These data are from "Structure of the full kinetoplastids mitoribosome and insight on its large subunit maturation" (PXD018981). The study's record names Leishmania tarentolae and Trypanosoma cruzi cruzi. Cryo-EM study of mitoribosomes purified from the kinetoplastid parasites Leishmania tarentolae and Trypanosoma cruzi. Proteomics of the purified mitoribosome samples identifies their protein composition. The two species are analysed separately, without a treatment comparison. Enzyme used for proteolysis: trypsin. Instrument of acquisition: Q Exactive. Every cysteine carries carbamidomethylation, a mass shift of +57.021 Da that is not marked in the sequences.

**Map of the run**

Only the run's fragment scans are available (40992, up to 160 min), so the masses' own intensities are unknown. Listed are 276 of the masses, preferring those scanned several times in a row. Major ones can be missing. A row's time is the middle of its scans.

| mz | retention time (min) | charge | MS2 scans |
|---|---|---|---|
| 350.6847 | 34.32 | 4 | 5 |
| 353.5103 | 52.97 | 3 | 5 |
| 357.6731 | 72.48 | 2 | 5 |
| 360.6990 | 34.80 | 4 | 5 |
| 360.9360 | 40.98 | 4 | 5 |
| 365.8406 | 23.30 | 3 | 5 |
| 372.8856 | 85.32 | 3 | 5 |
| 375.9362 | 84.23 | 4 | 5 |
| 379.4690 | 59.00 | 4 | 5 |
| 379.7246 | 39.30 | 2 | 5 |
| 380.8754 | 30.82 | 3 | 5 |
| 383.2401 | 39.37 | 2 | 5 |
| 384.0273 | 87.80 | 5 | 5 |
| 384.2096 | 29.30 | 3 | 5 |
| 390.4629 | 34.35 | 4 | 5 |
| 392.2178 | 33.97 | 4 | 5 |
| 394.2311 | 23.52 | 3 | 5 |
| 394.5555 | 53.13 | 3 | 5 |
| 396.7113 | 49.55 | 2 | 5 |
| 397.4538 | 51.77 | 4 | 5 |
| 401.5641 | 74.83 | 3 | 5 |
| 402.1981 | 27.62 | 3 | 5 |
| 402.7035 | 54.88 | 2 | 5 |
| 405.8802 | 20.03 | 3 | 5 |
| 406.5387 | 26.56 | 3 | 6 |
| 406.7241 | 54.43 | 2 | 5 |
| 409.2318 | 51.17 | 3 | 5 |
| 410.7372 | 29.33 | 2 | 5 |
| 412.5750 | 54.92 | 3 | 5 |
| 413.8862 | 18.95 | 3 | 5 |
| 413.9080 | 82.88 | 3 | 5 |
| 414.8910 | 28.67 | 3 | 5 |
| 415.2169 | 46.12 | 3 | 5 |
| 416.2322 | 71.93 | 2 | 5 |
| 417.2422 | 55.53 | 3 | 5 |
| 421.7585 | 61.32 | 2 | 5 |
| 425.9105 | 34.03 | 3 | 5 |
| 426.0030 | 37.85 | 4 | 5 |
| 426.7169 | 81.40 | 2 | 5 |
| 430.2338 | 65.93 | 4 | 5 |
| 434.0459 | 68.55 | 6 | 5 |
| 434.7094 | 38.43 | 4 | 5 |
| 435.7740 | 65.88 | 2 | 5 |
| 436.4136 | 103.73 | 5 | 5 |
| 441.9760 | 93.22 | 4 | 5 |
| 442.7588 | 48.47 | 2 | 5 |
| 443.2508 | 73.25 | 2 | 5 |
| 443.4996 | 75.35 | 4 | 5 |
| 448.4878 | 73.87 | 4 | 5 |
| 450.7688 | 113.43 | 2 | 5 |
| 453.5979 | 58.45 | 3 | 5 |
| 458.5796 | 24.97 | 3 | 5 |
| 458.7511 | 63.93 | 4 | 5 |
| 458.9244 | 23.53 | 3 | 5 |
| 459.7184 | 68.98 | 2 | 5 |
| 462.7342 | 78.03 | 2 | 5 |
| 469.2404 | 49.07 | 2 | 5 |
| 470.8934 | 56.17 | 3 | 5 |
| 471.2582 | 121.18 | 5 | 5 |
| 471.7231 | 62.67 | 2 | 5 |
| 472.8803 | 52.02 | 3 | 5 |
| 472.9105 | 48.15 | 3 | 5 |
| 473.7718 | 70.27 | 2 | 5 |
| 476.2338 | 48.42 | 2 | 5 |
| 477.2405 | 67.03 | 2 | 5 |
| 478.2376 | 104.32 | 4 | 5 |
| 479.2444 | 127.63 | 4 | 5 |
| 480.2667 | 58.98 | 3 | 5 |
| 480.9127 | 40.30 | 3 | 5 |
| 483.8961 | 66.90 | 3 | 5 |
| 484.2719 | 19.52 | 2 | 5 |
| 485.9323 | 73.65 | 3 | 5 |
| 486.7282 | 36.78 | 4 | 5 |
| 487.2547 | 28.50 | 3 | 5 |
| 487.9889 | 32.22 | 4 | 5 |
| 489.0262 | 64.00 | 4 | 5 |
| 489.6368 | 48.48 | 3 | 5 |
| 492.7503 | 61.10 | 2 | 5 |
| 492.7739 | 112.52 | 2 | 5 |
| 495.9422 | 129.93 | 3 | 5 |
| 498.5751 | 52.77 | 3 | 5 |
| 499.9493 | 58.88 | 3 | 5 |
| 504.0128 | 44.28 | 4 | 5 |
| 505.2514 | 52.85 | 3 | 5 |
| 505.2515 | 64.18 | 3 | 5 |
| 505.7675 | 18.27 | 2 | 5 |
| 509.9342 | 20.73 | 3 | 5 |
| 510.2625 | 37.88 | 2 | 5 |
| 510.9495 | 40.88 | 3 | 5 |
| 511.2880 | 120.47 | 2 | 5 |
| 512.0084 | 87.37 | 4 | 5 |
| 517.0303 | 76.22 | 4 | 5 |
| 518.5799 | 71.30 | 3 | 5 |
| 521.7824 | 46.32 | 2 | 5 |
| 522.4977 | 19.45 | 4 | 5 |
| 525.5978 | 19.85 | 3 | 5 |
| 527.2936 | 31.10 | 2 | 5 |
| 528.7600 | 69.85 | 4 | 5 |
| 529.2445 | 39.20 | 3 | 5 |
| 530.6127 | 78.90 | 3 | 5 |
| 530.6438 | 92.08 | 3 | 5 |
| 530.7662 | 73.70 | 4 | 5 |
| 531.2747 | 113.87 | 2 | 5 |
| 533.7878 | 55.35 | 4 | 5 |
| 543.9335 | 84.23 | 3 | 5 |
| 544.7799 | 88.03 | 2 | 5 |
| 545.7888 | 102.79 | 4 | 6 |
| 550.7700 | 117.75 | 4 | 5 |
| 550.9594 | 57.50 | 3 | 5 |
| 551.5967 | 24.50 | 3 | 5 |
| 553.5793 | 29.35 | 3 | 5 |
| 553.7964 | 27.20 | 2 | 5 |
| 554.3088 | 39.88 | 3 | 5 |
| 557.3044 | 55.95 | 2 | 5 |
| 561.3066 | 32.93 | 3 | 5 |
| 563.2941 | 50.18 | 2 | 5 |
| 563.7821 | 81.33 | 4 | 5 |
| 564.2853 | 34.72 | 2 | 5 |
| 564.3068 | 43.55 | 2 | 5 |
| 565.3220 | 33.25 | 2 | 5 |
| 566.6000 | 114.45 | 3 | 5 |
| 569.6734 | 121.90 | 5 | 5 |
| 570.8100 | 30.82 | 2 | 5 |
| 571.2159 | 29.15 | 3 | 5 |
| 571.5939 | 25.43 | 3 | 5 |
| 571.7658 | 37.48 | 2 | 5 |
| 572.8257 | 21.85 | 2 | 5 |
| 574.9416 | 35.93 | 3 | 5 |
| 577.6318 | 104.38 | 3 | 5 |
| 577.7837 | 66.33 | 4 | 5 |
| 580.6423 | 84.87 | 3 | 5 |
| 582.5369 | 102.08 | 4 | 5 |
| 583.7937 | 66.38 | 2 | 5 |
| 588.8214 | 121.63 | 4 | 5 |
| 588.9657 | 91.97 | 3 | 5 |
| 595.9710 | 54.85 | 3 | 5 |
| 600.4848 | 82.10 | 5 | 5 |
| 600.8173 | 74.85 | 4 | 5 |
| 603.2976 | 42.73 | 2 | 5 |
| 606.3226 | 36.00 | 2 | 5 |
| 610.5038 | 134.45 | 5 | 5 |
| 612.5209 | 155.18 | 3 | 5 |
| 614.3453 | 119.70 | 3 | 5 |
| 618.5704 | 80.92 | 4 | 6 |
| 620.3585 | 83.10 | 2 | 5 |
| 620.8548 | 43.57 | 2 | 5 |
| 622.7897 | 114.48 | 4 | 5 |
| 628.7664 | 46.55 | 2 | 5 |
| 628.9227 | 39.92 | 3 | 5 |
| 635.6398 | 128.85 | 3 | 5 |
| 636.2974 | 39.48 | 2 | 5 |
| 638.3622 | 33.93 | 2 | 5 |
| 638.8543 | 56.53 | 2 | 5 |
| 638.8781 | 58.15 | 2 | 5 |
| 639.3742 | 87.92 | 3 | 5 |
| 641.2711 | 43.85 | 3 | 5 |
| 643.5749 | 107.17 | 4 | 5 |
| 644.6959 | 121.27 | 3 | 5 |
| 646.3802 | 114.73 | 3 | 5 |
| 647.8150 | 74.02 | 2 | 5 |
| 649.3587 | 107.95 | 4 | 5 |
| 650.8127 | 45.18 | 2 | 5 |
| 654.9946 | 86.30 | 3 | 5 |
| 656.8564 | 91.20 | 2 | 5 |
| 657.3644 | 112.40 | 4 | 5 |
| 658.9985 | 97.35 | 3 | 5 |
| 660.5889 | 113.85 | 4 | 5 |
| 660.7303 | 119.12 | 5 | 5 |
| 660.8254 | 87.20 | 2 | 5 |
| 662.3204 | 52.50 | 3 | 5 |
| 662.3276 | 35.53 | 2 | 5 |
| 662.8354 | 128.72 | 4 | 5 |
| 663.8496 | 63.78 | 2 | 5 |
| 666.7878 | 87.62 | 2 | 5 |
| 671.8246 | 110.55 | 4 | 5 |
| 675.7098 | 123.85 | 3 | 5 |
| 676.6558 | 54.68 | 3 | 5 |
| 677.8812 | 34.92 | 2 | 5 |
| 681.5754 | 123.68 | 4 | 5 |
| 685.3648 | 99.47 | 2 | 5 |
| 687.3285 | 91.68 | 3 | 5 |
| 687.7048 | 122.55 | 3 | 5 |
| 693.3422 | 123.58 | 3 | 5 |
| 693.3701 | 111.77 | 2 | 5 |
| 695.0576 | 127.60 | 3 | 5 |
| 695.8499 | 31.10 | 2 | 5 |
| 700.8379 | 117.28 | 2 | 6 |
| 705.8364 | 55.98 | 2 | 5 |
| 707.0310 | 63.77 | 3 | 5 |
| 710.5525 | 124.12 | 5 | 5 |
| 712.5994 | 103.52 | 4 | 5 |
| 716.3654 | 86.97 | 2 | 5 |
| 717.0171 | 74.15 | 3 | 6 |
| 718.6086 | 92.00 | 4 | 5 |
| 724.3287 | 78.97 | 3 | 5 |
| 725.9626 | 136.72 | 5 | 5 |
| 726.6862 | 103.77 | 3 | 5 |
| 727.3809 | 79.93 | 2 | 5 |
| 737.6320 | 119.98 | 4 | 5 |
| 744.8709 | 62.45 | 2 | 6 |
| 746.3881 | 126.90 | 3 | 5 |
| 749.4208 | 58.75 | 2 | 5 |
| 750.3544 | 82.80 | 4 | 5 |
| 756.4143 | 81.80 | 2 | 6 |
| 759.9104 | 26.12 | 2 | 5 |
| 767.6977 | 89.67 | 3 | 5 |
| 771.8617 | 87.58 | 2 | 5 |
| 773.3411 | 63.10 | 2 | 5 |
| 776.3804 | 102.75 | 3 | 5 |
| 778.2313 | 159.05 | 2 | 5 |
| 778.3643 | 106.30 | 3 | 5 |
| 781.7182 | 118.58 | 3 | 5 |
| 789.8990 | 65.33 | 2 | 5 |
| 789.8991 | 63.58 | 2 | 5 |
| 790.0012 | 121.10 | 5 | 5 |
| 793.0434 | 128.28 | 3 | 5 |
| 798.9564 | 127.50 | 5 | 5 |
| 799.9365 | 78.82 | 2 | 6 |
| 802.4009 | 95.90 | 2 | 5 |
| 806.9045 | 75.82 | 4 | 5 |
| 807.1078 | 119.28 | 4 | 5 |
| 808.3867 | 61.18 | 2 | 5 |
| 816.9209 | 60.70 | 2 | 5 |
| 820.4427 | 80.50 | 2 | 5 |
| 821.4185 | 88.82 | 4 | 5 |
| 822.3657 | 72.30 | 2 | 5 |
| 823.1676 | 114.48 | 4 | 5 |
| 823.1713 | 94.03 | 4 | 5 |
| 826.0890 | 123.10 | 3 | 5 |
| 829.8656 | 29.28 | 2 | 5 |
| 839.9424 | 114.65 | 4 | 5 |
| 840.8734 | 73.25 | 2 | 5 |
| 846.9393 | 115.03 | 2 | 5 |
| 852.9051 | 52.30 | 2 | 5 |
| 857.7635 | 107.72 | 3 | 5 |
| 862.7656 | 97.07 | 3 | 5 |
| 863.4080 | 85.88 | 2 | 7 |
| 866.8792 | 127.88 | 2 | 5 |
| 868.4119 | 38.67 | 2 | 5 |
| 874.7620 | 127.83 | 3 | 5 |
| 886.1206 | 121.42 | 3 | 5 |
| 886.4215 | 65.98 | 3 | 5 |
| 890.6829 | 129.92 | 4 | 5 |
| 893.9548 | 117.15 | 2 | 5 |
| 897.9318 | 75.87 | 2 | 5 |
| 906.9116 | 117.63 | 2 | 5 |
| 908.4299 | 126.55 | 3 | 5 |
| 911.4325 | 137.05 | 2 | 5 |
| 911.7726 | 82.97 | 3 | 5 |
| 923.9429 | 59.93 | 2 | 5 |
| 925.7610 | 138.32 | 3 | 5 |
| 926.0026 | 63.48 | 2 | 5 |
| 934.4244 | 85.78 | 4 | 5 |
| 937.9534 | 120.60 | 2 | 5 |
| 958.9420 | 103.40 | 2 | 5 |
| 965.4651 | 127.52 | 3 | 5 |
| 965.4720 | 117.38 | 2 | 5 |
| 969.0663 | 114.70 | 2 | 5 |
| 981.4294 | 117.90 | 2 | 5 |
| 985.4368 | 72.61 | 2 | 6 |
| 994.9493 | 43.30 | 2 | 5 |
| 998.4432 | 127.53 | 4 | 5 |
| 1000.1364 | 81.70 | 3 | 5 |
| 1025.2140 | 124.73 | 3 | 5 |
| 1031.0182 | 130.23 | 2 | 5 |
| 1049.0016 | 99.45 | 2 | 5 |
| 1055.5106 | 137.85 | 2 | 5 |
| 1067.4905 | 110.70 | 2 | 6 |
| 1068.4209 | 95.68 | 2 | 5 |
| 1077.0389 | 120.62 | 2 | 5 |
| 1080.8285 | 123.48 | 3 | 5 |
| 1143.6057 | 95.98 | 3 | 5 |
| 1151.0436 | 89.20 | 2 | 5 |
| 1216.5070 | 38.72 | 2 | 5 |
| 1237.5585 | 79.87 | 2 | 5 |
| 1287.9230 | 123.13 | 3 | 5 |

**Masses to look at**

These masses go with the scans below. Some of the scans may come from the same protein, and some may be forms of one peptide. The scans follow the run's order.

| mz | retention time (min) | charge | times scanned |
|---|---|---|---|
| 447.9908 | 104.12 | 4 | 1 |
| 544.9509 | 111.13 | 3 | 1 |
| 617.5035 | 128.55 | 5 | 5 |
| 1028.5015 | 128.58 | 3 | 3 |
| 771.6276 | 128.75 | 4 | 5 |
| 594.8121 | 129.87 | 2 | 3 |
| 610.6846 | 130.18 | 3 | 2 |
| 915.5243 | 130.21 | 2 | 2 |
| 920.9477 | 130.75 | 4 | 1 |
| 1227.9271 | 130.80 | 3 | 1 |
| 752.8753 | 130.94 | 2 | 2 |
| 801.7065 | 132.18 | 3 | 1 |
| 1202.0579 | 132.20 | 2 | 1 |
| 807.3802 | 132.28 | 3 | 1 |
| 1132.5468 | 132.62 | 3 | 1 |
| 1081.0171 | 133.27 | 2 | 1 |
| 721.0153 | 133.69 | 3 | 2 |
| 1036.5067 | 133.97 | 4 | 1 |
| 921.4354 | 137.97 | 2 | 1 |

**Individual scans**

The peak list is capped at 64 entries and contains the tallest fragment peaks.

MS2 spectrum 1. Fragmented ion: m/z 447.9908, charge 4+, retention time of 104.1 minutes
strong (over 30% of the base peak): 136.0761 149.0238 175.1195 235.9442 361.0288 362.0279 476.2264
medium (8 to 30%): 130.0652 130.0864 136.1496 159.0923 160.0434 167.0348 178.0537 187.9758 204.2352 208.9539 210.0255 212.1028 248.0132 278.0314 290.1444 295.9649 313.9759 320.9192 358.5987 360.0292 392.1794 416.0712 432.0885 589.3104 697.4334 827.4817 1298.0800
Rank 1: RKELGLEPNYLWDR
Confidence in the match: 90%
Matched peaks:
m/z 136.08: imm Y
m/z 159.09: imm W
m/z 175.12: y1
m/z 290.14: y2
m/z 476.23: y3
m/z 589.31: y4
m/z 697.43: b6

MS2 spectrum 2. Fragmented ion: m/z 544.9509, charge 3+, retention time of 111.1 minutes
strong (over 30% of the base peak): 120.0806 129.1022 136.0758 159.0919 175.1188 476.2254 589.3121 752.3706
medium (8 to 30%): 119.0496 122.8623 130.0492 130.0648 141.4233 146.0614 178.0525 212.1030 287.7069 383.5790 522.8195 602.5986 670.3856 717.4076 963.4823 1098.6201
Against scan 1, this peptide measures about 156.10 Da lighter. Shared peaks include that scan's y1, y3 and y4.
Rank 1: KELGLEPNYLWDR
Confidence in the match: 90%
Matched peaks:
m/z 136.08: imm Y
m/z 159.09: imm W
m/z 175.12: y1
m/z 212.10: int. PN
m/z 476.23: y3
m/z 589.31: y4
m/z 670.39: b6
m/z 752.37: y5
m/z 963.48: y7

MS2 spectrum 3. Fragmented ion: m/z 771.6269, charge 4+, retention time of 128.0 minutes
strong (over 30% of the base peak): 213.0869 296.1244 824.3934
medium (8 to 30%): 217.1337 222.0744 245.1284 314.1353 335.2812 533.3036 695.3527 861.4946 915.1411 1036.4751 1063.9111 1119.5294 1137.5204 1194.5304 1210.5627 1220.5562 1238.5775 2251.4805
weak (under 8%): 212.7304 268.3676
Rank 1: YRDFIEPDTTPFEEVFRSPSHGSLTR
Confidence in the match: 60%
Matched peaks:
m/z 213.09: int. PD
m/z 217.13: int. PF-CO
m/z 245.13: int. PF
m/z 296.12: int. PDT-H2O
m/z 314.14: int. PDT
m/z 533.30: y5
m/z 695.35: b5
m/z 824.39: b6
m/z 1036.48: b8
m/z 1137.52: b9
m/z 1220.56: b10-H2O
m/z 1238.58: b10

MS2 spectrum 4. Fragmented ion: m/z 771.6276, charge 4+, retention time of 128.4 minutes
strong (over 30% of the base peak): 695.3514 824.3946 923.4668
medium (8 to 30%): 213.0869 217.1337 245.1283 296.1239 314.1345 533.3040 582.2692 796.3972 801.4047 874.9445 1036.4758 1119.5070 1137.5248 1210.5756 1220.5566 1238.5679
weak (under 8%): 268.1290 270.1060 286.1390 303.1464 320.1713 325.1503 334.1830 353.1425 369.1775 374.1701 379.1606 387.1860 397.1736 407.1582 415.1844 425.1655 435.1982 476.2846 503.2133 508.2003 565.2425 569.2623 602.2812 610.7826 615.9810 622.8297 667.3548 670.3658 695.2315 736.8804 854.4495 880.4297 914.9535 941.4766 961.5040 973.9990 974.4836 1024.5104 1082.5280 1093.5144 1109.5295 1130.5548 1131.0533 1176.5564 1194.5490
Rank 1: YRDFIEPDTTPFEEVFRSPSHGSLTR
Confidence in the match: 99%
Matched peaks:
m/z 213.09: int. PD
m/z 217.13: int. PF-CO
m/z 245.13: int. PF
m/z 296.12: int. PDT-H2O
m/z 303.15: b2-NH3
m/z 314.13: int. PDT
m/z 320.17: b2
m/z 374.17: int. PFE
m/z 415.18: int. PDTT
m/z 435.20: b3
m/z 476.28: y4
m/z 503.21: int. PFEE
m/z 533.30: y5
m/z 565.24: b4-NH3
m/z 569.26: b9^2
m/z 582.27: b4
m/z 602.28: int. PFEEV
m/z 610.78: b10-H2O^2
m/z 615.98: y16^3
m/z 622.83: y11^2
m/z 667.35: a5
m/z 670.37: y6
m/z 695.35: b5
m/z 736.88: y13^2
m/z 796.40: a6
m/z 801.40: y14^2
m/z 824.39: b6
m/z 854.45: y8
m/z 874.94: y15^2
m/z 914.95: y16-NH3^2
m/z 923.47: y16^2
m/z 941.48: y9
m/z 974.00: y17^2
m/z 1024.51: y18^2
m/z 1036.48: b8
m/z 1109.53: a9
m/z 1119.51: b9-H2O
m/z 1130.55: y20^2
m/z 1131.05: y20^2 isotope
m/z 1137.52: b9
m/z 1210.58: a10
m/z 1220.56: b10-H2O
m/z 1238.57: b10

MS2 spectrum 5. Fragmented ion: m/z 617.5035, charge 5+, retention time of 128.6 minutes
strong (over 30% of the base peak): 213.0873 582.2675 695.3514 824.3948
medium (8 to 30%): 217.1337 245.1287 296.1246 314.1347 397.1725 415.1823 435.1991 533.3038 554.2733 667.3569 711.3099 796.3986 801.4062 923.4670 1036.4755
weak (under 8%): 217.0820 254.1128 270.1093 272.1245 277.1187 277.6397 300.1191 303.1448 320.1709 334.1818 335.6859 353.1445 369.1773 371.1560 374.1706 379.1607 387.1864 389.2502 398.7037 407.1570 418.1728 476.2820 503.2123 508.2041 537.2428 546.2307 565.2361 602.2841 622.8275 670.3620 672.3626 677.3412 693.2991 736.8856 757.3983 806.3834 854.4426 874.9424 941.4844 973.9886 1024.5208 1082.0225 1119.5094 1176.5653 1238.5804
The same neutral mass as scan 4, in a different charge state and at about the same time. Recurring here: that scan's y9, y11^2, y13^2, y14^2, y15^2, y16^2, y17^2 and y18^2.
Rank 1: YRDFIEPDTTPFEEVFRSPSHGSLTR
Confidence in the match: 99%
Matched peaks:
m/z 213.09: int. PD
m/z 217.08: int. DT
m/z 217.13: int. PF-CO
m/z 245.13: int. PF
m/z 254.11: int. SPS-H2O
m/z 272.12: int. SPS
m/z 277.12: int. FE
m/z 296.12: int. PDT-H2O
m/z 303.14: b2-NH3
m/z 314.13: int. PDT
m/z 320.17: b2
m/z 335.69: y6^2
m/z 374.17: int. PFE
m/z 389.25: y3
m/z 415.18: int. PDTT
m/z 418.17: b3-NH3
m/z 435.20: b3
m/z 476.28: y4
m/z 503.21: int. PFEE
m/z 533.30: y5
m/z 554.27: a4
m/z 565.24: b4-NH3
m/z 582.27: b4
m/z 602.28: int. PFEEV
m/z 622.83: y11^2
m/z 667.36: a5
m/z 670.36: y6
m/z 672.36: y12^2
m/z 677.34: b5-H2O
m/z 695.35: b5
m/z 736.89: y13^2
m/z 757.40: y7
m/z 796.40: a6
m/z 801.41: y14^2
m/z 824.39: b6
m/z 854.44: y8
m/z 874.94: y15^2
m/z 923.47: y16^2
m/z 941.48: y9
m/z 973.99: y17^2
m/z 1024.52: y18^2
m/z 1036.48: b8
m/z 1082.02: y19^2
m/z 1119.51: b9-H2O
m/z 1238.58: b10

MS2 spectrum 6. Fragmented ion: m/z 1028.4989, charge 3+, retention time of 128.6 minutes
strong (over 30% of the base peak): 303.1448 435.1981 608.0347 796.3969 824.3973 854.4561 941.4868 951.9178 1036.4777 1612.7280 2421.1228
The same neutral mass as scan 5, at another charge and at about the same time. Recurring here: scan 5's b3, b6, b8, y8 and y9.
Rank 1: YRDFIEPDTTPFEEVFRSPSHGSLTR
Confidence in the match: 60%
Matched peaks:
m/z 303.14: b2-NH3
m/z 435.20: b3
m/z 796.40: a6
m/z 824.40: b6
m/z 854.46: y8
m/z 941.49: y9
m/z 1036.48: b8

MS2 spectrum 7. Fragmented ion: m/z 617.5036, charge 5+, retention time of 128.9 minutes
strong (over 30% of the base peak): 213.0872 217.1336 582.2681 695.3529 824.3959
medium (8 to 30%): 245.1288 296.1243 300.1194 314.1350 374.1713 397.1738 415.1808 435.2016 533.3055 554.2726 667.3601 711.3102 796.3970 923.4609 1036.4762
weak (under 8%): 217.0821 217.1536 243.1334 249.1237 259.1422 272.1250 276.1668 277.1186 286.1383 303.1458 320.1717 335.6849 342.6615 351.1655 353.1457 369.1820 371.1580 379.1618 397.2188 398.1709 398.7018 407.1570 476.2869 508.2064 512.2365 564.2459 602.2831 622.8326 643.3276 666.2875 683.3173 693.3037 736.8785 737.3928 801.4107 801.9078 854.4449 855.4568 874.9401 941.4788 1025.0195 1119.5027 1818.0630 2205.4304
The same neutral mass as scan 4, in a different charge state. Recurring here: that scan's y5, y8, y9, y11^2, y13^2, y14^2, y15^2 and y16^2.
Rank 1: YRDFIEPDTTPFEEVFRSPSHGSLTR
Confidence in the match: 99%
Matched peaks:
m/z 213.09: int. PD
m/z 217.08: int. DT
m/z 217.13: int. PF-CO
m/z 243.13: int. IE
m/z 245.13: int. PF
m/z 249.12: int. FE-CO
m/z 259.14: y2-NH3
m/z 272.13: int. SPS
m/z 276.17: y2
m/z 277.12: int. FE
m/z 296.12: int. PDT-H2O
m/z 303.15: b2-NH3
m/z 314.14: int. PDT
m/z 320.17: b2
m/z 335.68: y6^2
m/z 374.17: int. PFE
m/z 415.18: int. PDTT
m/z 435.20: b3
m/z 476.29: y4
m/z 512.24: int. PDTTP
m/z 533.31: y5
m/z 554.27: a4
m/z 582.27: b4
m/z 602.28: int. PFEEV
m/z 622.83: y11^2
m/z 667.36: a5
m/z 695.35: b5
m/z 736.88: y13^2
m/z 796.40: a6
m/z 801.41: y14^2
m/z 801.91: y14^2 isotope
m/z 824.40: b6
m/z 854.44: y8
m/z 874.94: y15^2
m/z 923.46: y16^2
m/z 941.48: y9
m/z 1036.48: b8
m/z 1119.50: b9-H2O

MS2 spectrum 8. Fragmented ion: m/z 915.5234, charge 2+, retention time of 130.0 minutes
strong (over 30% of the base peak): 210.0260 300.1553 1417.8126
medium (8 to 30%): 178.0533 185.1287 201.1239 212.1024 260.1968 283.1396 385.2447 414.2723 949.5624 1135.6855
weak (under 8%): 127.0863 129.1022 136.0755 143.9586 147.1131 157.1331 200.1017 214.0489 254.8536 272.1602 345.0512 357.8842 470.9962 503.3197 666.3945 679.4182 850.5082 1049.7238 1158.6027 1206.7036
Rank 1: LADIPNASVVALYKDLK
Confidence in the match: 99%
Matched peaks:
m/z 129.10: y1-H2O
m/z 136.08: imm Y
m/z 147.11: y1
m/z 157.13: a2
m/z 185.13: b2
m/z 212.10: int. PN
m/z 260.20: y2
m/z 272.16: a3
m/z 283.14: int. PNA
m/z 300.16: b3
m/z 503.32: y4
m/z 666.39: y5
m/z 850.51: y7
m/z 949.56: y8
m/z 1135.69: y10
m/z 1206.70: y11
m/z 1417.81: y13

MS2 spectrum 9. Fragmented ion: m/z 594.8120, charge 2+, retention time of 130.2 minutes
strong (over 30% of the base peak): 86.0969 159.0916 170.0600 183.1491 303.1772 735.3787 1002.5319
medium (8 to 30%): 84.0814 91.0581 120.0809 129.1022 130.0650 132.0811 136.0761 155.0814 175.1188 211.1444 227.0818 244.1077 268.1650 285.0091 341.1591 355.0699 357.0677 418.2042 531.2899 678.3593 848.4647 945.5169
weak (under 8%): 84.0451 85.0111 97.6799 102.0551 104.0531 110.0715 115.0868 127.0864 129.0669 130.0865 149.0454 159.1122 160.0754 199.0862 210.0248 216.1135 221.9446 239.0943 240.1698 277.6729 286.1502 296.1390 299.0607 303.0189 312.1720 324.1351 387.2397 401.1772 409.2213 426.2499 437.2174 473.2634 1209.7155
Rank 1: WGPIGFIDGAR
Confidence in the match: 99%
Matched peaks:
m/z 86.10: imm L/I
m/z 120.08: imm F
m/z 127.09: int. GP-CO
m/z 129.07: int. GA
m/z 155.08: int. GP
m/z 159.09: imm W
m/z 175.12: y1
m/z 183.15: int. PI-CO
m/z 211.14: int. PI
m/z 216.11: a2
m/z 244.11: b2
m/z 268.17: int. GPI
m/z 286.15: y3-NH3
m/z 303.18: y3
m/z 341.16: b3
m/z 401.18: y4-NH3
m/z 418.20: y4
m/z 473.26: y9^2
m/z 531.29: y5
m/z 678.36: y6
m/z 735.38: y7
m/z 848.46: y8
m/z 945.52: y9
m/z 1002.53: y10

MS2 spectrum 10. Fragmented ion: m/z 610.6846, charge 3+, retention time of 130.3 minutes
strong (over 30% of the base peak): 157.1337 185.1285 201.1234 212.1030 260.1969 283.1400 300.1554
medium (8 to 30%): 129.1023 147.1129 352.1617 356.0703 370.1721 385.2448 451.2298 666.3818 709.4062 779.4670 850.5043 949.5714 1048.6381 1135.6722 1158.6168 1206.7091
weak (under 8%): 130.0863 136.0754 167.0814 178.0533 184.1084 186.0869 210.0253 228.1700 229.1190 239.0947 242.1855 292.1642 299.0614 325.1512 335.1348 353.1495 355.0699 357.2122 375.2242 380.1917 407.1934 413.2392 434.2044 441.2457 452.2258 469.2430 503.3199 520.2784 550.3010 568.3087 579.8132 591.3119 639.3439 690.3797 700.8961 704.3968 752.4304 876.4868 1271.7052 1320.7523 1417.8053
The same neutral mass as scan 8, at another charge and at about the same time. Recurring here: that scan's y2, y4, y5, y7, y8, y10, y11 and y13.
Rank 1: LADIPNASVVALYKDLK
Confidence in the match: 99%
Matched peaks:
m/z 129.10: y1-H2O
m/z 130.09: y1-NH3
m/z 136.08: imm Y
m/z 147.11: y1
m/z 157.13: a2
m/z 184.11: int. PN-CO
m/z 185.13: b2
m/z 186.09: int. NA
m/z 201.12: int. DI-CO
m/z 212.10: int. PN
m/z 229.12: int. DI
m/z 242.19: y2-H2O
m/z 260.20: y2
m/z 283.14: int. PNA
m/z 292.16: int. YK
m/z 300.16: b3
m/z 357.21: y3-H2O
m/z 370.17: int. PNAS
m/z 375.22: y3
m/z 385.24: a4
m/z 407.19: int. YKD
m/z 413.24: b4
m/z 469.24: int. PNASV
m/z 503.32: y4
m/z 520.28: int. LYKD
m/z 568.31: int. PNASVV
m/z 666.38: y5
m/z 700.90: y13-NH3^2
m/z 709.41: y13^2
m/z 779.47: y6
m/z 850.50: y7
m/z 949.57: y8
m/z 1048.64: y9
m/z 1135.67: y10
m/z 1206.71: y11
m/z 1320.75: y12
m/z 1417.81: y13

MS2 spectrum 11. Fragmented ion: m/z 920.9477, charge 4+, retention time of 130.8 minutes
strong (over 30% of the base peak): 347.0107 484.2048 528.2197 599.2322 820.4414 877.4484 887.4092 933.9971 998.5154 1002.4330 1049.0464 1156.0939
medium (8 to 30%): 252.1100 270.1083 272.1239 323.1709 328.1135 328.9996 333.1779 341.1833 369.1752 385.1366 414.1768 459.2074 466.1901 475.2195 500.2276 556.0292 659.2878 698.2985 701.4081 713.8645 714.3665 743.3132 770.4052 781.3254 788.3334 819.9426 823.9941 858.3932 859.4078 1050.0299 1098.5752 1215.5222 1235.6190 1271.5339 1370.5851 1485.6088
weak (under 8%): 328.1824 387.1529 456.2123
Rank 1: FEHNPYVDPDGVDVTELDVLPFNTHEQIRER
Confidence in the match: 99%
Matched peaks:
m/z 252.11: int. HN
m/z 270.11: int. PDG
m/z 272.12: int. DGV
m/z 323.17: y7^3
m/z 328.11: int. DPD
m/z 369.18: int. PDGV
m/z 385.14: int. DPDG
m/z 387.15: int. DGVD
m/z 414.18: b3
m/z 459.21: int. TELD
m/z 475.22: int. PYVD
m/z 484.20: int. PDGVD
m/z 500.23: a4
m/z 528.22: b4
m/z 701.41: y5
m/z 713.86: y11^2
m/z 714.37: y11^2 isotope
m/z 743.31: b13^2
m/z 770.41: y12^2
m/z 788.33: b6
m/z 819.94: y13^2
m/z 859.41: a7
m/z 877.45: y14^2
m/z 887.41: b7
m/z 934.00: y15^2
m/z 998.52: y16^2
m/z 1002.43: b8
m/z 1049.05: y17^2
m/z 1098.58: y18^2
m/z 1156.09: y19^2
m/z 1271.53: b11
m/z 1370.59: b12
m/z 1485.61: b13

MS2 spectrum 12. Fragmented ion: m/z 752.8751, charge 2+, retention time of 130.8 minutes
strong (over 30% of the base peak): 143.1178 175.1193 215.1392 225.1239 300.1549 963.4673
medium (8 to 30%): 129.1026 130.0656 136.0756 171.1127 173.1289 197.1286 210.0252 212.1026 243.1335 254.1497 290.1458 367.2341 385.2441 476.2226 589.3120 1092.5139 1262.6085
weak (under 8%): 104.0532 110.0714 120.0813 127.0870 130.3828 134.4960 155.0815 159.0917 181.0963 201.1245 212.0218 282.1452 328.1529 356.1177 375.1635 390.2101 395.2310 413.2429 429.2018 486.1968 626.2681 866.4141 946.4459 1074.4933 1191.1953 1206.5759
Relative to scan 2, this peptide measures about 128.10 Da lighter. The peaks in common include scan 2's y1, y3, y4 and y7.
Rank 1: ELGLEPNYLWDR
Confidence in the match: 99%
Matched peaks:
m/z 136.08: imm Y
m/z 143.12: int. LG-CO
m/z 159.09: imm W
m/z 171.11: int. LG
m/z 175.12: y1
m/z 212.10: int. PN
m/z 215.14: a2
m/z 225.12: b2-H2O
m/z 243.13: b2
m/z 282.15: b3-H2O
m/z 290.15: y2
m/z 300.15: b3
m/z 375.16: int. PNY
m/z 385.24: a4
m/z 395.23: b4-H2O
m/z 413.24: b4
m/z 476.22: y3
m/z 589.31: y4
m/z 866.41: y6
m/z 946.45: y7-NH3
m/z 963.47: y7
m/z 1074.49: y8-H2O
m/z 1092.51: y8
m/z 1262.61: y10

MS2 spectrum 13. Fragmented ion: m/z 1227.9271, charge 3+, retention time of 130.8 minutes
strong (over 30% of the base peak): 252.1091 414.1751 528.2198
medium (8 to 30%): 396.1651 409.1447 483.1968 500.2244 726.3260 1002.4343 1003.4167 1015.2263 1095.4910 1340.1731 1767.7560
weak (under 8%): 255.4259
Rank 1: FEHNPYVDPDGVDVTELDVLPFNTHEQIRER with an M+1 precursor
Confidence in the match: 60%
Matched peaks:
m/z 252.11: int. HN
m/z 396.17: b3-H2O
m/z 414.18: b3
m/z 500.22: a4
m/z 528.22: b4
m/z 1002.43: b8
m/z 1340.17: y23^2

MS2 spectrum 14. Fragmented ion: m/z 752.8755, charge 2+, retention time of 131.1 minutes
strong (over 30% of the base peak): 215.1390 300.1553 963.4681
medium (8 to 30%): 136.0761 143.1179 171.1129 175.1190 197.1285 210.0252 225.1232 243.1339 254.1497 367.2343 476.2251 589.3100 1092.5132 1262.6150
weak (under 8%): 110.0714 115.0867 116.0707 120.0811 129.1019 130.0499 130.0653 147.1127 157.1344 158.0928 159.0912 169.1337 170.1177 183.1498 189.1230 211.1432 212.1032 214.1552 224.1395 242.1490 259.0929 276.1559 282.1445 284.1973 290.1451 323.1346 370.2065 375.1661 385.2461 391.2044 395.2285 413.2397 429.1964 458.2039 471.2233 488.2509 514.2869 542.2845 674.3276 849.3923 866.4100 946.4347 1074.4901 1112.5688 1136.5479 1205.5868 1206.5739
The same precursor as scan 12 and at about the same time. Recurring here: that scan's y1, y2, y3, y4, y6, y7, y8 and y10.
Rank 1: ELGLEPNYLWDR
Confidence in the match: 99%
Matched peaks:
m/z 136.08: imm Y
m/z 143.12: int. LG-CO
m/z 158.09: y1-NH3
m/z 159.09: imm W
m/z 171.11: int. LG
m/z 175.12: y1
m/z 212.10: int. PN
m/z 215.14: a2
m/z 225.12: b2-H2O
m/z 243.13: b2
m/z 282.14: b3-H2O
m/z 284.20: int. LGL
m/z 290.15: y2
m/z 300.16: b3
m/z 375.17: int. PNY
m/z 385.25: a4
m/z 395.23: b4-H2O
m/z 413.24: b4
m/z 476.23: y3
m/z 488.25: int. PNYL
m/z 514.29: a5
m/z 542.28: b5
m/z 589.31: y4
m/z 674.33: int. PNYLW
m/z 849.39: y6-NH3
m/z 866.41: y6
m/z 946.43: y7-NH3
m/z 963.47: y7
m/z 1074.49: y8-H2O
m/z 1092.51: y8
m/z 1205.59: y9
m/z 1262.62: y10

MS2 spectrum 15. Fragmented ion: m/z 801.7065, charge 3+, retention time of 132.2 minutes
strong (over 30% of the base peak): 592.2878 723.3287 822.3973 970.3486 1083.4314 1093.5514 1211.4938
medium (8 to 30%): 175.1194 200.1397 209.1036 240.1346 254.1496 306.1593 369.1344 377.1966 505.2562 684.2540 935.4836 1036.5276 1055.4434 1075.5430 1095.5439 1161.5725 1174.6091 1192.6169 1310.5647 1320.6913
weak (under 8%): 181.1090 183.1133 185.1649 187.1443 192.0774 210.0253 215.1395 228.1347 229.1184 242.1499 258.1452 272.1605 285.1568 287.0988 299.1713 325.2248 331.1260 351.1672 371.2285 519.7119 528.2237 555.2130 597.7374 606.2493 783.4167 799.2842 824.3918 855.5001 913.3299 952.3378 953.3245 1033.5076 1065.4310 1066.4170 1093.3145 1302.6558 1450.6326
Rank 1: AHCWEDNGLQVGTLVMSQAMR
Confidence in the match: 99%
Matched peaks:
m/z 175.12: y1
m/z 181.11: a2
m/z 187.14: int. TL-CO
m/z 200.14: int. QV-CO
m/z 209.10: b2
m/z 215.14: int. TL
m/z 228.13: int. QV
m/z 240.13: int. VGT-H2O
m/z 242.15: int. LQ
m/z 254.15: int. GTL-H2O
m/z 258.15: int. VGT
m/z 272.16: int. GTL
m/z 285.16: int. NGL
m/z 287.10: int. DNG
m/z 299.17: int. GLQ
m/z 306.16: y2
m/z 369.13: b3
m/z 371.23: int. VGTL
m/z 377.20: y3
m/z 505.26: y4
m/z 555.21: b4
m/z 592.29: y5
m/z 597.74: b10-NH3^2
m/z 606.25: b10^2
m/z 684.25: b5
m/z 723.33: y6
m/z 799.28: b6
m/z 822.40: y7
m/z 913.33: b7
m/z 935.48: y8
m/z 952.34: b8-H2O
m/z 953.32: b8-NH3
m/z 970.35: b8
m/z 1036.53: y9
m/z 1055.44: a9
m/z 1065.43: b9-H2O
m/z 1075.54: y10-H2O
m/z 1083.43: b9
m/z 1093.55: y10
m/z 1174.61: y11-H2O
m/z 1192.62: y11
m/z 1211.49: b10
m/z 1302.66: y12-H2O
m/z 1310.56: b11

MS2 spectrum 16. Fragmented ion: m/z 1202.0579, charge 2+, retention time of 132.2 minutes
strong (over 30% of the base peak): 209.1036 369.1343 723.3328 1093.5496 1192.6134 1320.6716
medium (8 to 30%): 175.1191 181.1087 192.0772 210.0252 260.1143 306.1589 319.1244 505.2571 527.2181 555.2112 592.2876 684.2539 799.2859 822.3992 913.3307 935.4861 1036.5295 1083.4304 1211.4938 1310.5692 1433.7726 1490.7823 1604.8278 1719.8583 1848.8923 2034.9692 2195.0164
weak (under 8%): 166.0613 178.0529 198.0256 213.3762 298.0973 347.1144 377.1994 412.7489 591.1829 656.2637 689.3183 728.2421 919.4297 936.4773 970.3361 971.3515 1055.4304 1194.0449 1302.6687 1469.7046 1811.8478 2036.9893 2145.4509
The same neutral mass as scan 15, at another charge and at about the same time. Shared peaks include that scan's y4, y5, y6, y7, y8, y9, y10 and y11.
Rank 1: AHCWEDNGLQVGTLVMSQAMR
Confidence in the match: 99%
Matched peaks:
m/z 175.12: y1
m/z 181.11: a2
m/z 209.10: b2
m/z 298.10: int. HC
m/z 306.16: y2
m/z 369.13: b3
m/z 377.20: y3
m/z 505.26: y4
m/z 527.22: a4
m/z 555.21: b4
m/z 592.29: y5
m/z 656.26: a5
m/z 684.25: b5
m/z 723.33: y6
m/z 799.29: b6
m/z 822.40: y7
m/z 913.33: b7
m/z 935.49: y8
m/z 970.34: b8
m/z 1036.53: y9
m/z 1083.43: b9
m/z 1093.55: y10
m/z 1192.61: y11
m/z 1211.49: b10
m/z 1302.67: y12-H2O
m/z 1310.57: b11
m/z 1320.67: y12
m/z 1433.77: y13
m/z 1490.78: y14
m/z 1604.83: y15
m/z 1719.86: y16
m/z 1811.85: b16
m/z 1848.89: y17
m/z 2034.97: y18
m/z 2195.02: y19

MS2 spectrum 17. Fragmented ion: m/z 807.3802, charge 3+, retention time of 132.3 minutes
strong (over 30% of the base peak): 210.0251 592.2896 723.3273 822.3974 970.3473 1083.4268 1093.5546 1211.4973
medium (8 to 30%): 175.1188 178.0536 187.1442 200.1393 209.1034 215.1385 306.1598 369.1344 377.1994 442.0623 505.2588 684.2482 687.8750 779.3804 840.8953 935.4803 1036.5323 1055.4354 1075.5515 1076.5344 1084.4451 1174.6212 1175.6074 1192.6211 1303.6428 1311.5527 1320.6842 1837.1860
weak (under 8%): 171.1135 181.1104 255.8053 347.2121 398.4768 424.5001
Rank 1: AHCW[+15.9949]EDNGLQVGTLVMSQAMR with an M+1 precursor
Confidence in the match: 90%
Matched peaks:
m/z 171.11: int. GL
m/z 175.12: y1
m/z 181.11: a2
m/z 187.14: int. TL-CO
m/z 209.10: b2
m/z 215.14: int. TL
m/z 306.16: y2
m/z 369.13: b3
m/z 377.20: y3
m/z 505.26: y4
m/z 592.29: y5
m/z 723.33: y6
m/z 822.40: y7
m/z 935.48: y8
m/z 1036.53: y9
m/z 1075.55: y10-H2O
m/z 1076.53: y10-NH3
m/z 1093.55: y10
m/z 1174.62: y11-H2O
m/z 1175.61: y11-NH3
m/z 1192.62: y11
m/z 1303.64: y12-NH3
m/z 1320.68: y12

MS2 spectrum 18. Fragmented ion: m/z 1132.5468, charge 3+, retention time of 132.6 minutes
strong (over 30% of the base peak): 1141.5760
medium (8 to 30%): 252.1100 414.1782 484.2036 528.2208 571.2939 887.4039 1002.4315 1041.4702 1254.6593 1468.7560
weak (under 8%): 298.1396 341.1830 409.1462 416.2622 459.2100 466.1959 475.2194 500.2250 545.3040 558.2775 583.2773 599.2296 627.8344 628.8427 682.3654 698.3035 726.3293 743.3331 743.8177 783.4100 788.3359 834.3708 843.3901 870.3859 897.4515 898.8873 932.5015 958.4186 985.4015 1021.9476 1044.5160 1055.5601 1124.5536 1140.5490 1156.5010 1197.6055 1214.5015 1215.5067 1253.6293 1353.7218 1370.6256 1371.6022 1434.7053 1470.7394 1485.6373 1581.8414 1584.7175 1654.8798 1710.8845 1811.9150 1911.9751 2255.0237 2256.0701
Relative to scan 11, this peptide measures about 285.14 Da lighter. The peaks in common include that scan's b3, b4, b6, b7, b8 and b13. Shifted by that mass, divided by the ion's charge: that scan's y5 to 416.26 (y3 here), y11^2 to 571.29 (y9^2 here), y12^2 to 627.83 (y10^2 here).
Rank 1: FEHNPYVDPDGVDVTELDVLPFNTHEQIR
Confidence in the match: 99%
Matched peaks:
m/z 252.11: int. HN
m/z 414.18: b3
m/z 416.26: y3
m/z 459.21: int. TELD
m/z 475.22: int. PYVD
m/z 484.20: int. PDGVD
m/z 500.23: a4
m/z 528.22: b4
m/z 545.30: y4
m/z 571.29: y9^2
m/z 583.28: int. PDGVDV
m/z 627.83: y10^2
m/z 682.37: y5
m/z 783.41: y6
m/z 788.34: b6
m/z 834.37: b15-H2O^2
m/z 870.39: b7-NH3
m/z 887.40: b7
m/z 897.45: y7
m/z 898.89: b16-H2O^2
m/z 985.40: b8-NH3
m/z 1002.43: b8
m/z 1021.95: b18^2
m/z 1044.52: y8
m/z 1124.55: y9-NH3
m/z 1140.55: y20-NH3^2
m/z 1141.58: y9
m/z 1197.61: y21^2
m/z 1214.50: b10
m/z 1215.51: b10 isotope
m/z 1254.66: y10
m/z 1353.72: y11
m/z 1434.71: y25^2
m/z 1468.76: y12
m/z 1485.64: b13
m/z 1581.84: y13
m/z 1584.72: b14
m/z 1710.88: y14
m/z 1811.92: y15
m/z 2255.02: b20

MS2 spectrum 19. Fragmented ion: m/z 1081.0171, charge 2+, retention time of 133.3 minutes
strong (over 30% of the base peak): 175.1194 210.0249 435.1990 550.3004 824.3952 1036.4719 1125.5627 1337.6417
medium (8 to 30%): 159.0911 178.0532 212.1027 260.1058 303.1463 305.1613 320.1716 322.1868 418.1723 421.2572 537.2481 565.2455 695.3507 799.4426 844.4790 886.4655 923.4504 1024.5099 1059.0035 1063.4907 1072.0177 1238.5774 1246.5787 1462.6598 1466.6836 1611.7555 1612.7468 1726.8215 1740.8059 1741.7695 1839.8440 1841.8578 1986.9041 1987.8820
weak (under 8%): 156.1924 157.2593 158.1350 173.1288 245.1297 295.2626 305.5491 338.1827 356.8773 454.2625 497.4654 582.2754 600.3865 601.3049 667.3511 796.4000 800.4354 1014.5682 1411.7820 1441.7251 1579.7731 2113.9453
Against scan 5, the neutral mass is about 922.46 Da lighter. Recurring here: scan 5's b2, b3, b4, b5, b6, b8 and b10.
Rank 1: YRDFIEPDTTPFEEVFR
Confidence in the match: 99%
Matched peaks:
m/z 175.12: y1
m/z 245.13: int. PF
m/z 303.15: b2-NH3
m/z 305.16: y2-NH3
m/z 320.17: b2
m/z 322.19: y2
m/z 418.17: b3-NH3
m/z 421.26: y3
m/z 435.20: b3
m/z 550.30: y4
m/z 565.25: b4-NH3
m/z 582.28: b4
m/z 695.35: b5
m/z 796.40: a6
m/z 824.40: b6
m/z 923.45: y7
m/z 1024.51: y8
m/z 1036.47: b8
m/z 1072.02: prec-H2O^2
m/z 1125.56: y9
m/z 1238.58: b10
m/z 1337.64: y11
m/z 1466.68: y12
m/z 1579.77: y13
m/z 1611.76: b13
m/z 1612.75: b13 isotope
m/z 1726.82: y14
m/z 1740.81: b14
m/z 1839.84: b15
m/z 1841.86: y15
m/z 1986.90: b16

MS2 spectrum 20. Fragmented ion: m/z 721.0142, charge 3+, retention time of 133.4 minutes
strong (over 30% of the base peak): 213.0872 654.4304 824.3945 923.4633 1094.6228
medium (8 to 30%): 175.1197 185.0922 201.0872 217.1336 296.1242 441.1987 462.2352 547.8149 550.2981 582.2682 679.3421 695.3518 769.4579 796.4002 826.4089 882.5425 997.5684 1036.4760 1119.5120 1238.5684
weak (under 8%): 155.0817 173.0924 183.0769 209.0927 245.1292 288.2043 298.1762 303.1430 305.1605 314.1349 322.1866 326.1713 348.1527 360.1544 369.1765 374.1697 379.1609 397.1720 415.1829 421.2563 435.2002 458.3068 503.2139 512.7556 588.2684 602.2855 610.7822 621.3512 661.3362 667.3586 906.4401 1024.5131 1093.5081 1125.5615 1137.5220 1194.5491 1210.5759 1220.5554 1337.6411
The same neutral mass as scan 19, in a different charge state and at about the same time. The peaks in common include that scan's y1, y2, y3, y4, y7, y8, y9 and y11.
Rank 1: YRDFIEPDTTPFEEVFR
Confidence in the match: 99%
Matched peaks:
m/z 175.12: y1
m/z 185.09: int. PD-CO
m/z 213.09: int. PD
m/z 217.13: int. PF-CO
m/z 245.13: int. PF
m/z 296.12: int. PDT-H2O
m/z 303.14: b2-NH3
m/z 305.16: y2-NH3
m/z 314.13: int. PDT
m/z 322.19: y2
m/z 374.17: int. PFE
m/z 415.18: int. PDTT
m/z 421.26: y3
m/z 435.20: b3
m/z 462.24: y7^2
m/z 503.21: int. PFEE
m/z 512.76: y8^2
m/z 550.30: y4
m/z 582.27: b4
m/z 602.29: int. PFEEV
m/z 610.78: b10-H2O^2
m/z 661.34: y5-H2O
m/z 667.36: a5
m/z 679.34: y5
m/z 695.35: b5
m/z 796.40: a6
m/z 824.39: b6
m/z 826.41: y6
m/z 906.44: y7-NH3
m/z 923.46: y7
m/z 1024.51: y8
m/z 1036.48: b8
m/z 1119.51: b9-H2O
m/z 1125.56: y9
m/z 1137.52: b9
m/z 1210.58: a10
m/z 1220.56: b10-H2O
m/z 1238.57: b10
m/z 1337.64: y11
Probably mixed in: EAFPDIDPVAVLR, 2+, precursor 721.39. Ions: b2 201.09, y2 288.20, y4 458.31, y6 654.43, y7 769.46, y8 882.54, y9 997.57, y10 1094.62

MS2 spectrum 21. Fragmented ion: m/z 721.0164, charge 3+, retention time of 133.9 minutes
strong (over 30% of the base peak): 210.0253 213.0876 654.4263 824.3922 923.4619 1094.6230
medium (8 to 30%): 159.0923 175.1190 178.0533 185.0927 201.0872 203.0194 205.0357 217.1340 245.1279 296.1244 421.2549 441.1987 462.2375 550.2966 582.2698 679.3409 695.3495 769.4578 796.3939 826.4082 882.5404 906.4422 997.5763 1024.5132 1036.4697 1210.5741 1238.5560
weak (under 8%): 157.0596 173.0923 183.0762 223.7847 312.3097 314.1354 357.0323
Same precursor as scan 20. Recurring here: that scan's y1, y3, y4, y5, y6, y7, y7^2 and y8.
Rank 1: YRDFIEPDTTPFEEVFR
Confidence in the match: 99%
Matched peaks:
m/z 175.12: y1
m/z 185.09: int. PD-CO
m/z 213.09: int. PD
m/z 217.13: int. PF-CO
m/z 245.13: int. PF
m/z 296.12: int. PDT-H2O
m/z 314.14: int. PDT
m/z 421.25: y3
m/z 462.24: y7^2
m/z 550.30: y4
m/z 582.27: b4
m/z 679.34: y5
m/z 695.35: b5
m/z 796.39: a6
m/z 824.39: b6
m/z 826.41: y6
m/z 906.44: y7-NH3
m/z 923.46: y7
m/z 1024.51: y8
m/z 1036.47: b8
m/z 1210.57: a10
m/z 1238.56: b10

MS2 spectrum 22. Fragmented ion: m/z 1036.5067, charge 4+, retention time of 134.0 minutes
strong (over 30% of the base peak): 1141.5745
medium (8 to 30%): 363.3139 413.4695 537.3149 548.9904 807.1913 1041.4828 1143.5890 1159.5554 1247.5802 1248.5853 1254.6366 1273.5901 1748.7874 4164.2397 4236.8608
Rank 1: TDYLPRFEHNPYVDPDGVDVTELDVLPFNTHEQIR with an M+2 precursor
Confidence in the match: 60%
Matched peaks:
m/z 1141.57: y9
m/z 1159.56: b9
m/z 1254.64: y10
m/z 1273.59: b10

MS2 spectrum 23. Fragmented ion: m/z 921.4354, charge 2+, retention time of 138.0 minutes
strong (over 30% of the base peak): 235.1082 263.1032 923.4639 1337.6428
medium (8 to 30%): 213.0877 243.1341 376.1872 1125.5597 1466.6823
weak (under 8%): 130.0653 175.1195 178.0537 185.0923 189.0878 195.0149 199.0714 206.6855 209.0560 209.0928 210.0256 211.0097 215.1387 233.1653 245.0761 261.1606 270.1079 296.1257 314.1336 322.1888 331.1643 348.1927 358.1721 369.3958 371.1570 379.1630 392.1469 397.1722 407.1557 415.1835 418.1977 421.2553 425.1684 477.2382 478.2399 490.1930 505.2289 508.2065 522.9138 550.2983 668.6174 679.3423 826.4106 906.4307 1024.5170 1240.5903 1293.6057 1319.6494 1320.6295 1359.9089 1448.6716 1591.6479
Relative to scan 19, this peptide measures about 319.16 Da lighter. Recurring here: scan 19's y2, y3, y4, y7, y8, y9, y11 and y12. Moved by the same mass: scan 19's b5 to 376.19 (b3 here), b6 to 505.23 (b4 here).
Rank 1: DFIEPDTTPFEEVFR
Confidence in the match: 99%
Matched peaks:
m/z 175.12: y1
m/z 185.09: int. PD-CO
m/z 213.09: int. PD
m/z 215.14: int. IE-CO
m/z 233.17: int. FI-CO
m/z 235.11: a2
m/z 243.13: int. IE
m/z 261.16: int. FI
m/z 263.10: b2
m/z 296.13: int. PDT-H2O
m/z 314.13: int. PDT
m/z 322.19: y2
m/z 348.19: a3
m/z 376.19: b3
m/z 415.18: int. PDTT
m/z 421.26: y3
m/z 477.24: a4
m/z 505.23: b4
m/z 550.30: y4
m/z 679.34: y5
m/z 826.41: y6
m/z 906.43: y7-NH3
m/z 923.46: y7
m/z 1024.52: y8
m/z 1125.56: y9
m/z 1240.59: y10
m/z 1337.64: y11
m/z 1448.67: y12-H2O
m/z 1466.68: y12

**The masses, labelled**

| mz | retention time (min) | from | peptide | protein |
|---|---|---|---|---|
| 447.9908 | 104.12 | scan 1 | RKELGLEPNYLWDR | Uncharacterized protein (A0A640KFB9) |
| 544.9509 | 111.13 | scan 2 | KELGLEPNYLWDR | Uncharacterized protein (A0A640KFB9) |
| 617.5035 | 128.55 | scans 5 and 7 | YRDFIEPDTTPFEEVFRSPSHGSLTR | Uncharacterized protein (A0A640KFB9) |
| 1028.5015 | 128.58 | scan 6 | YRDFIEPDTTPFEEVFRSPSHGSLTR (uncertain) | Uncharacterized protein (A0A640KFB9), if the peptide is right |
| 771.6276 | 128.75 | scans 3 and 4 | YRDFIEPDTTPFEEVFRSPSHGSLTR | Uncharacterized protein (A0A640KFB9) |
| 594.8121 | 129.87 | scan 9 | WGPIGFIDGAR | Uncharacterized protein (A0A640KFB9) |
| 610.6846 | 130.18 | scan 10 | LADIPNASVVALYKDLK | Uncharacterized protein (A0A640KFB9) |
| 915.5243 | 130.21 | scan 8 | LADIPNASVVALYKDLK | Uncharacterized protein (A0A640KFB9) |
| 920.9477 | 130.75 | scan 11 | FEHNPYVDPDGVDVTELDVLPFNTHEQIRER | Uncharacterized protein (A0A640KFB9) |
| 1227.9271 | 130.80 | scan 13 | FEHNPYVDPDGVDVTELDVLPFNTHEQIRER with an M+1 precursor (uncertain) | Uncharacterized protein (A0A640KFB9), if the peptide is right |
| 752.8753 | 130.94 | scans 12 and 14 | ELGLEPNYLWDR | Uncharacterized protein (A0A640KFB9) |
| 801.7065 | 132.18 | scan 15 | AHCWEDNGLQVGTLVMSQAMR | Uncharacterized protein (A0A640KFB9) |
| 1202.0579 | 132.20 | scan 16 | AHCWEDNGLQVGTLVMSQAMR | Uncharacterized protein (A0A640KFB9) |
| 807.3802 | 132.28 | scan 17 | AHCW[+15.9949]EDNGLQVGTLVMSQAMR with an M+1 precursor | Uncharacterized protein (A0A640KFB9) |
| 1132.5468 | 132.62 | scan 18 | FEHNPYVDPDGVDVTELDVLPFNTHEQIR | Uncharacterized protein (A0A640KFB9) |
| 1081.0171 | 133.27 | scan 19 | YRDFIEPDTTPFEEVFR | Uncharacterized protein (A0A640KFB9) |
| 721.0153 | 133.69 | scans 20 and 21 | YRDFIEPDTTPFEEVFR | Uncharacterized protein (A0A640KFB9) |
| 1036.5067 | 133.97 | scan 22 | TDYLPRFEHNPYVDPDGVDVTELDVLPFNTHEQIR with an M+2 precursor (uncertain) | Uncharacterized protein (A0A640KFB9), if the peptide is right |
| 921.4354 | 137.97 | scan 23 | DFIEPDTTPFEEVFR | Uncharacterized protein (A0A640KFB9) |

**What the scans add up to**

- Scans 1, 2, 4, 5, 7, 8, 9, 10, 11, 12, 14, 15, 16, 17, 18, 19, 20, 21 and 23: 11 peptides of Uncharacterized protein (LtaPh_2117000, A0A640KFB9). These scans cover residues 156-176, 188-212 and 219-292 of its 544 residues. Scans 3, 6, 13 and 22 may belong here too.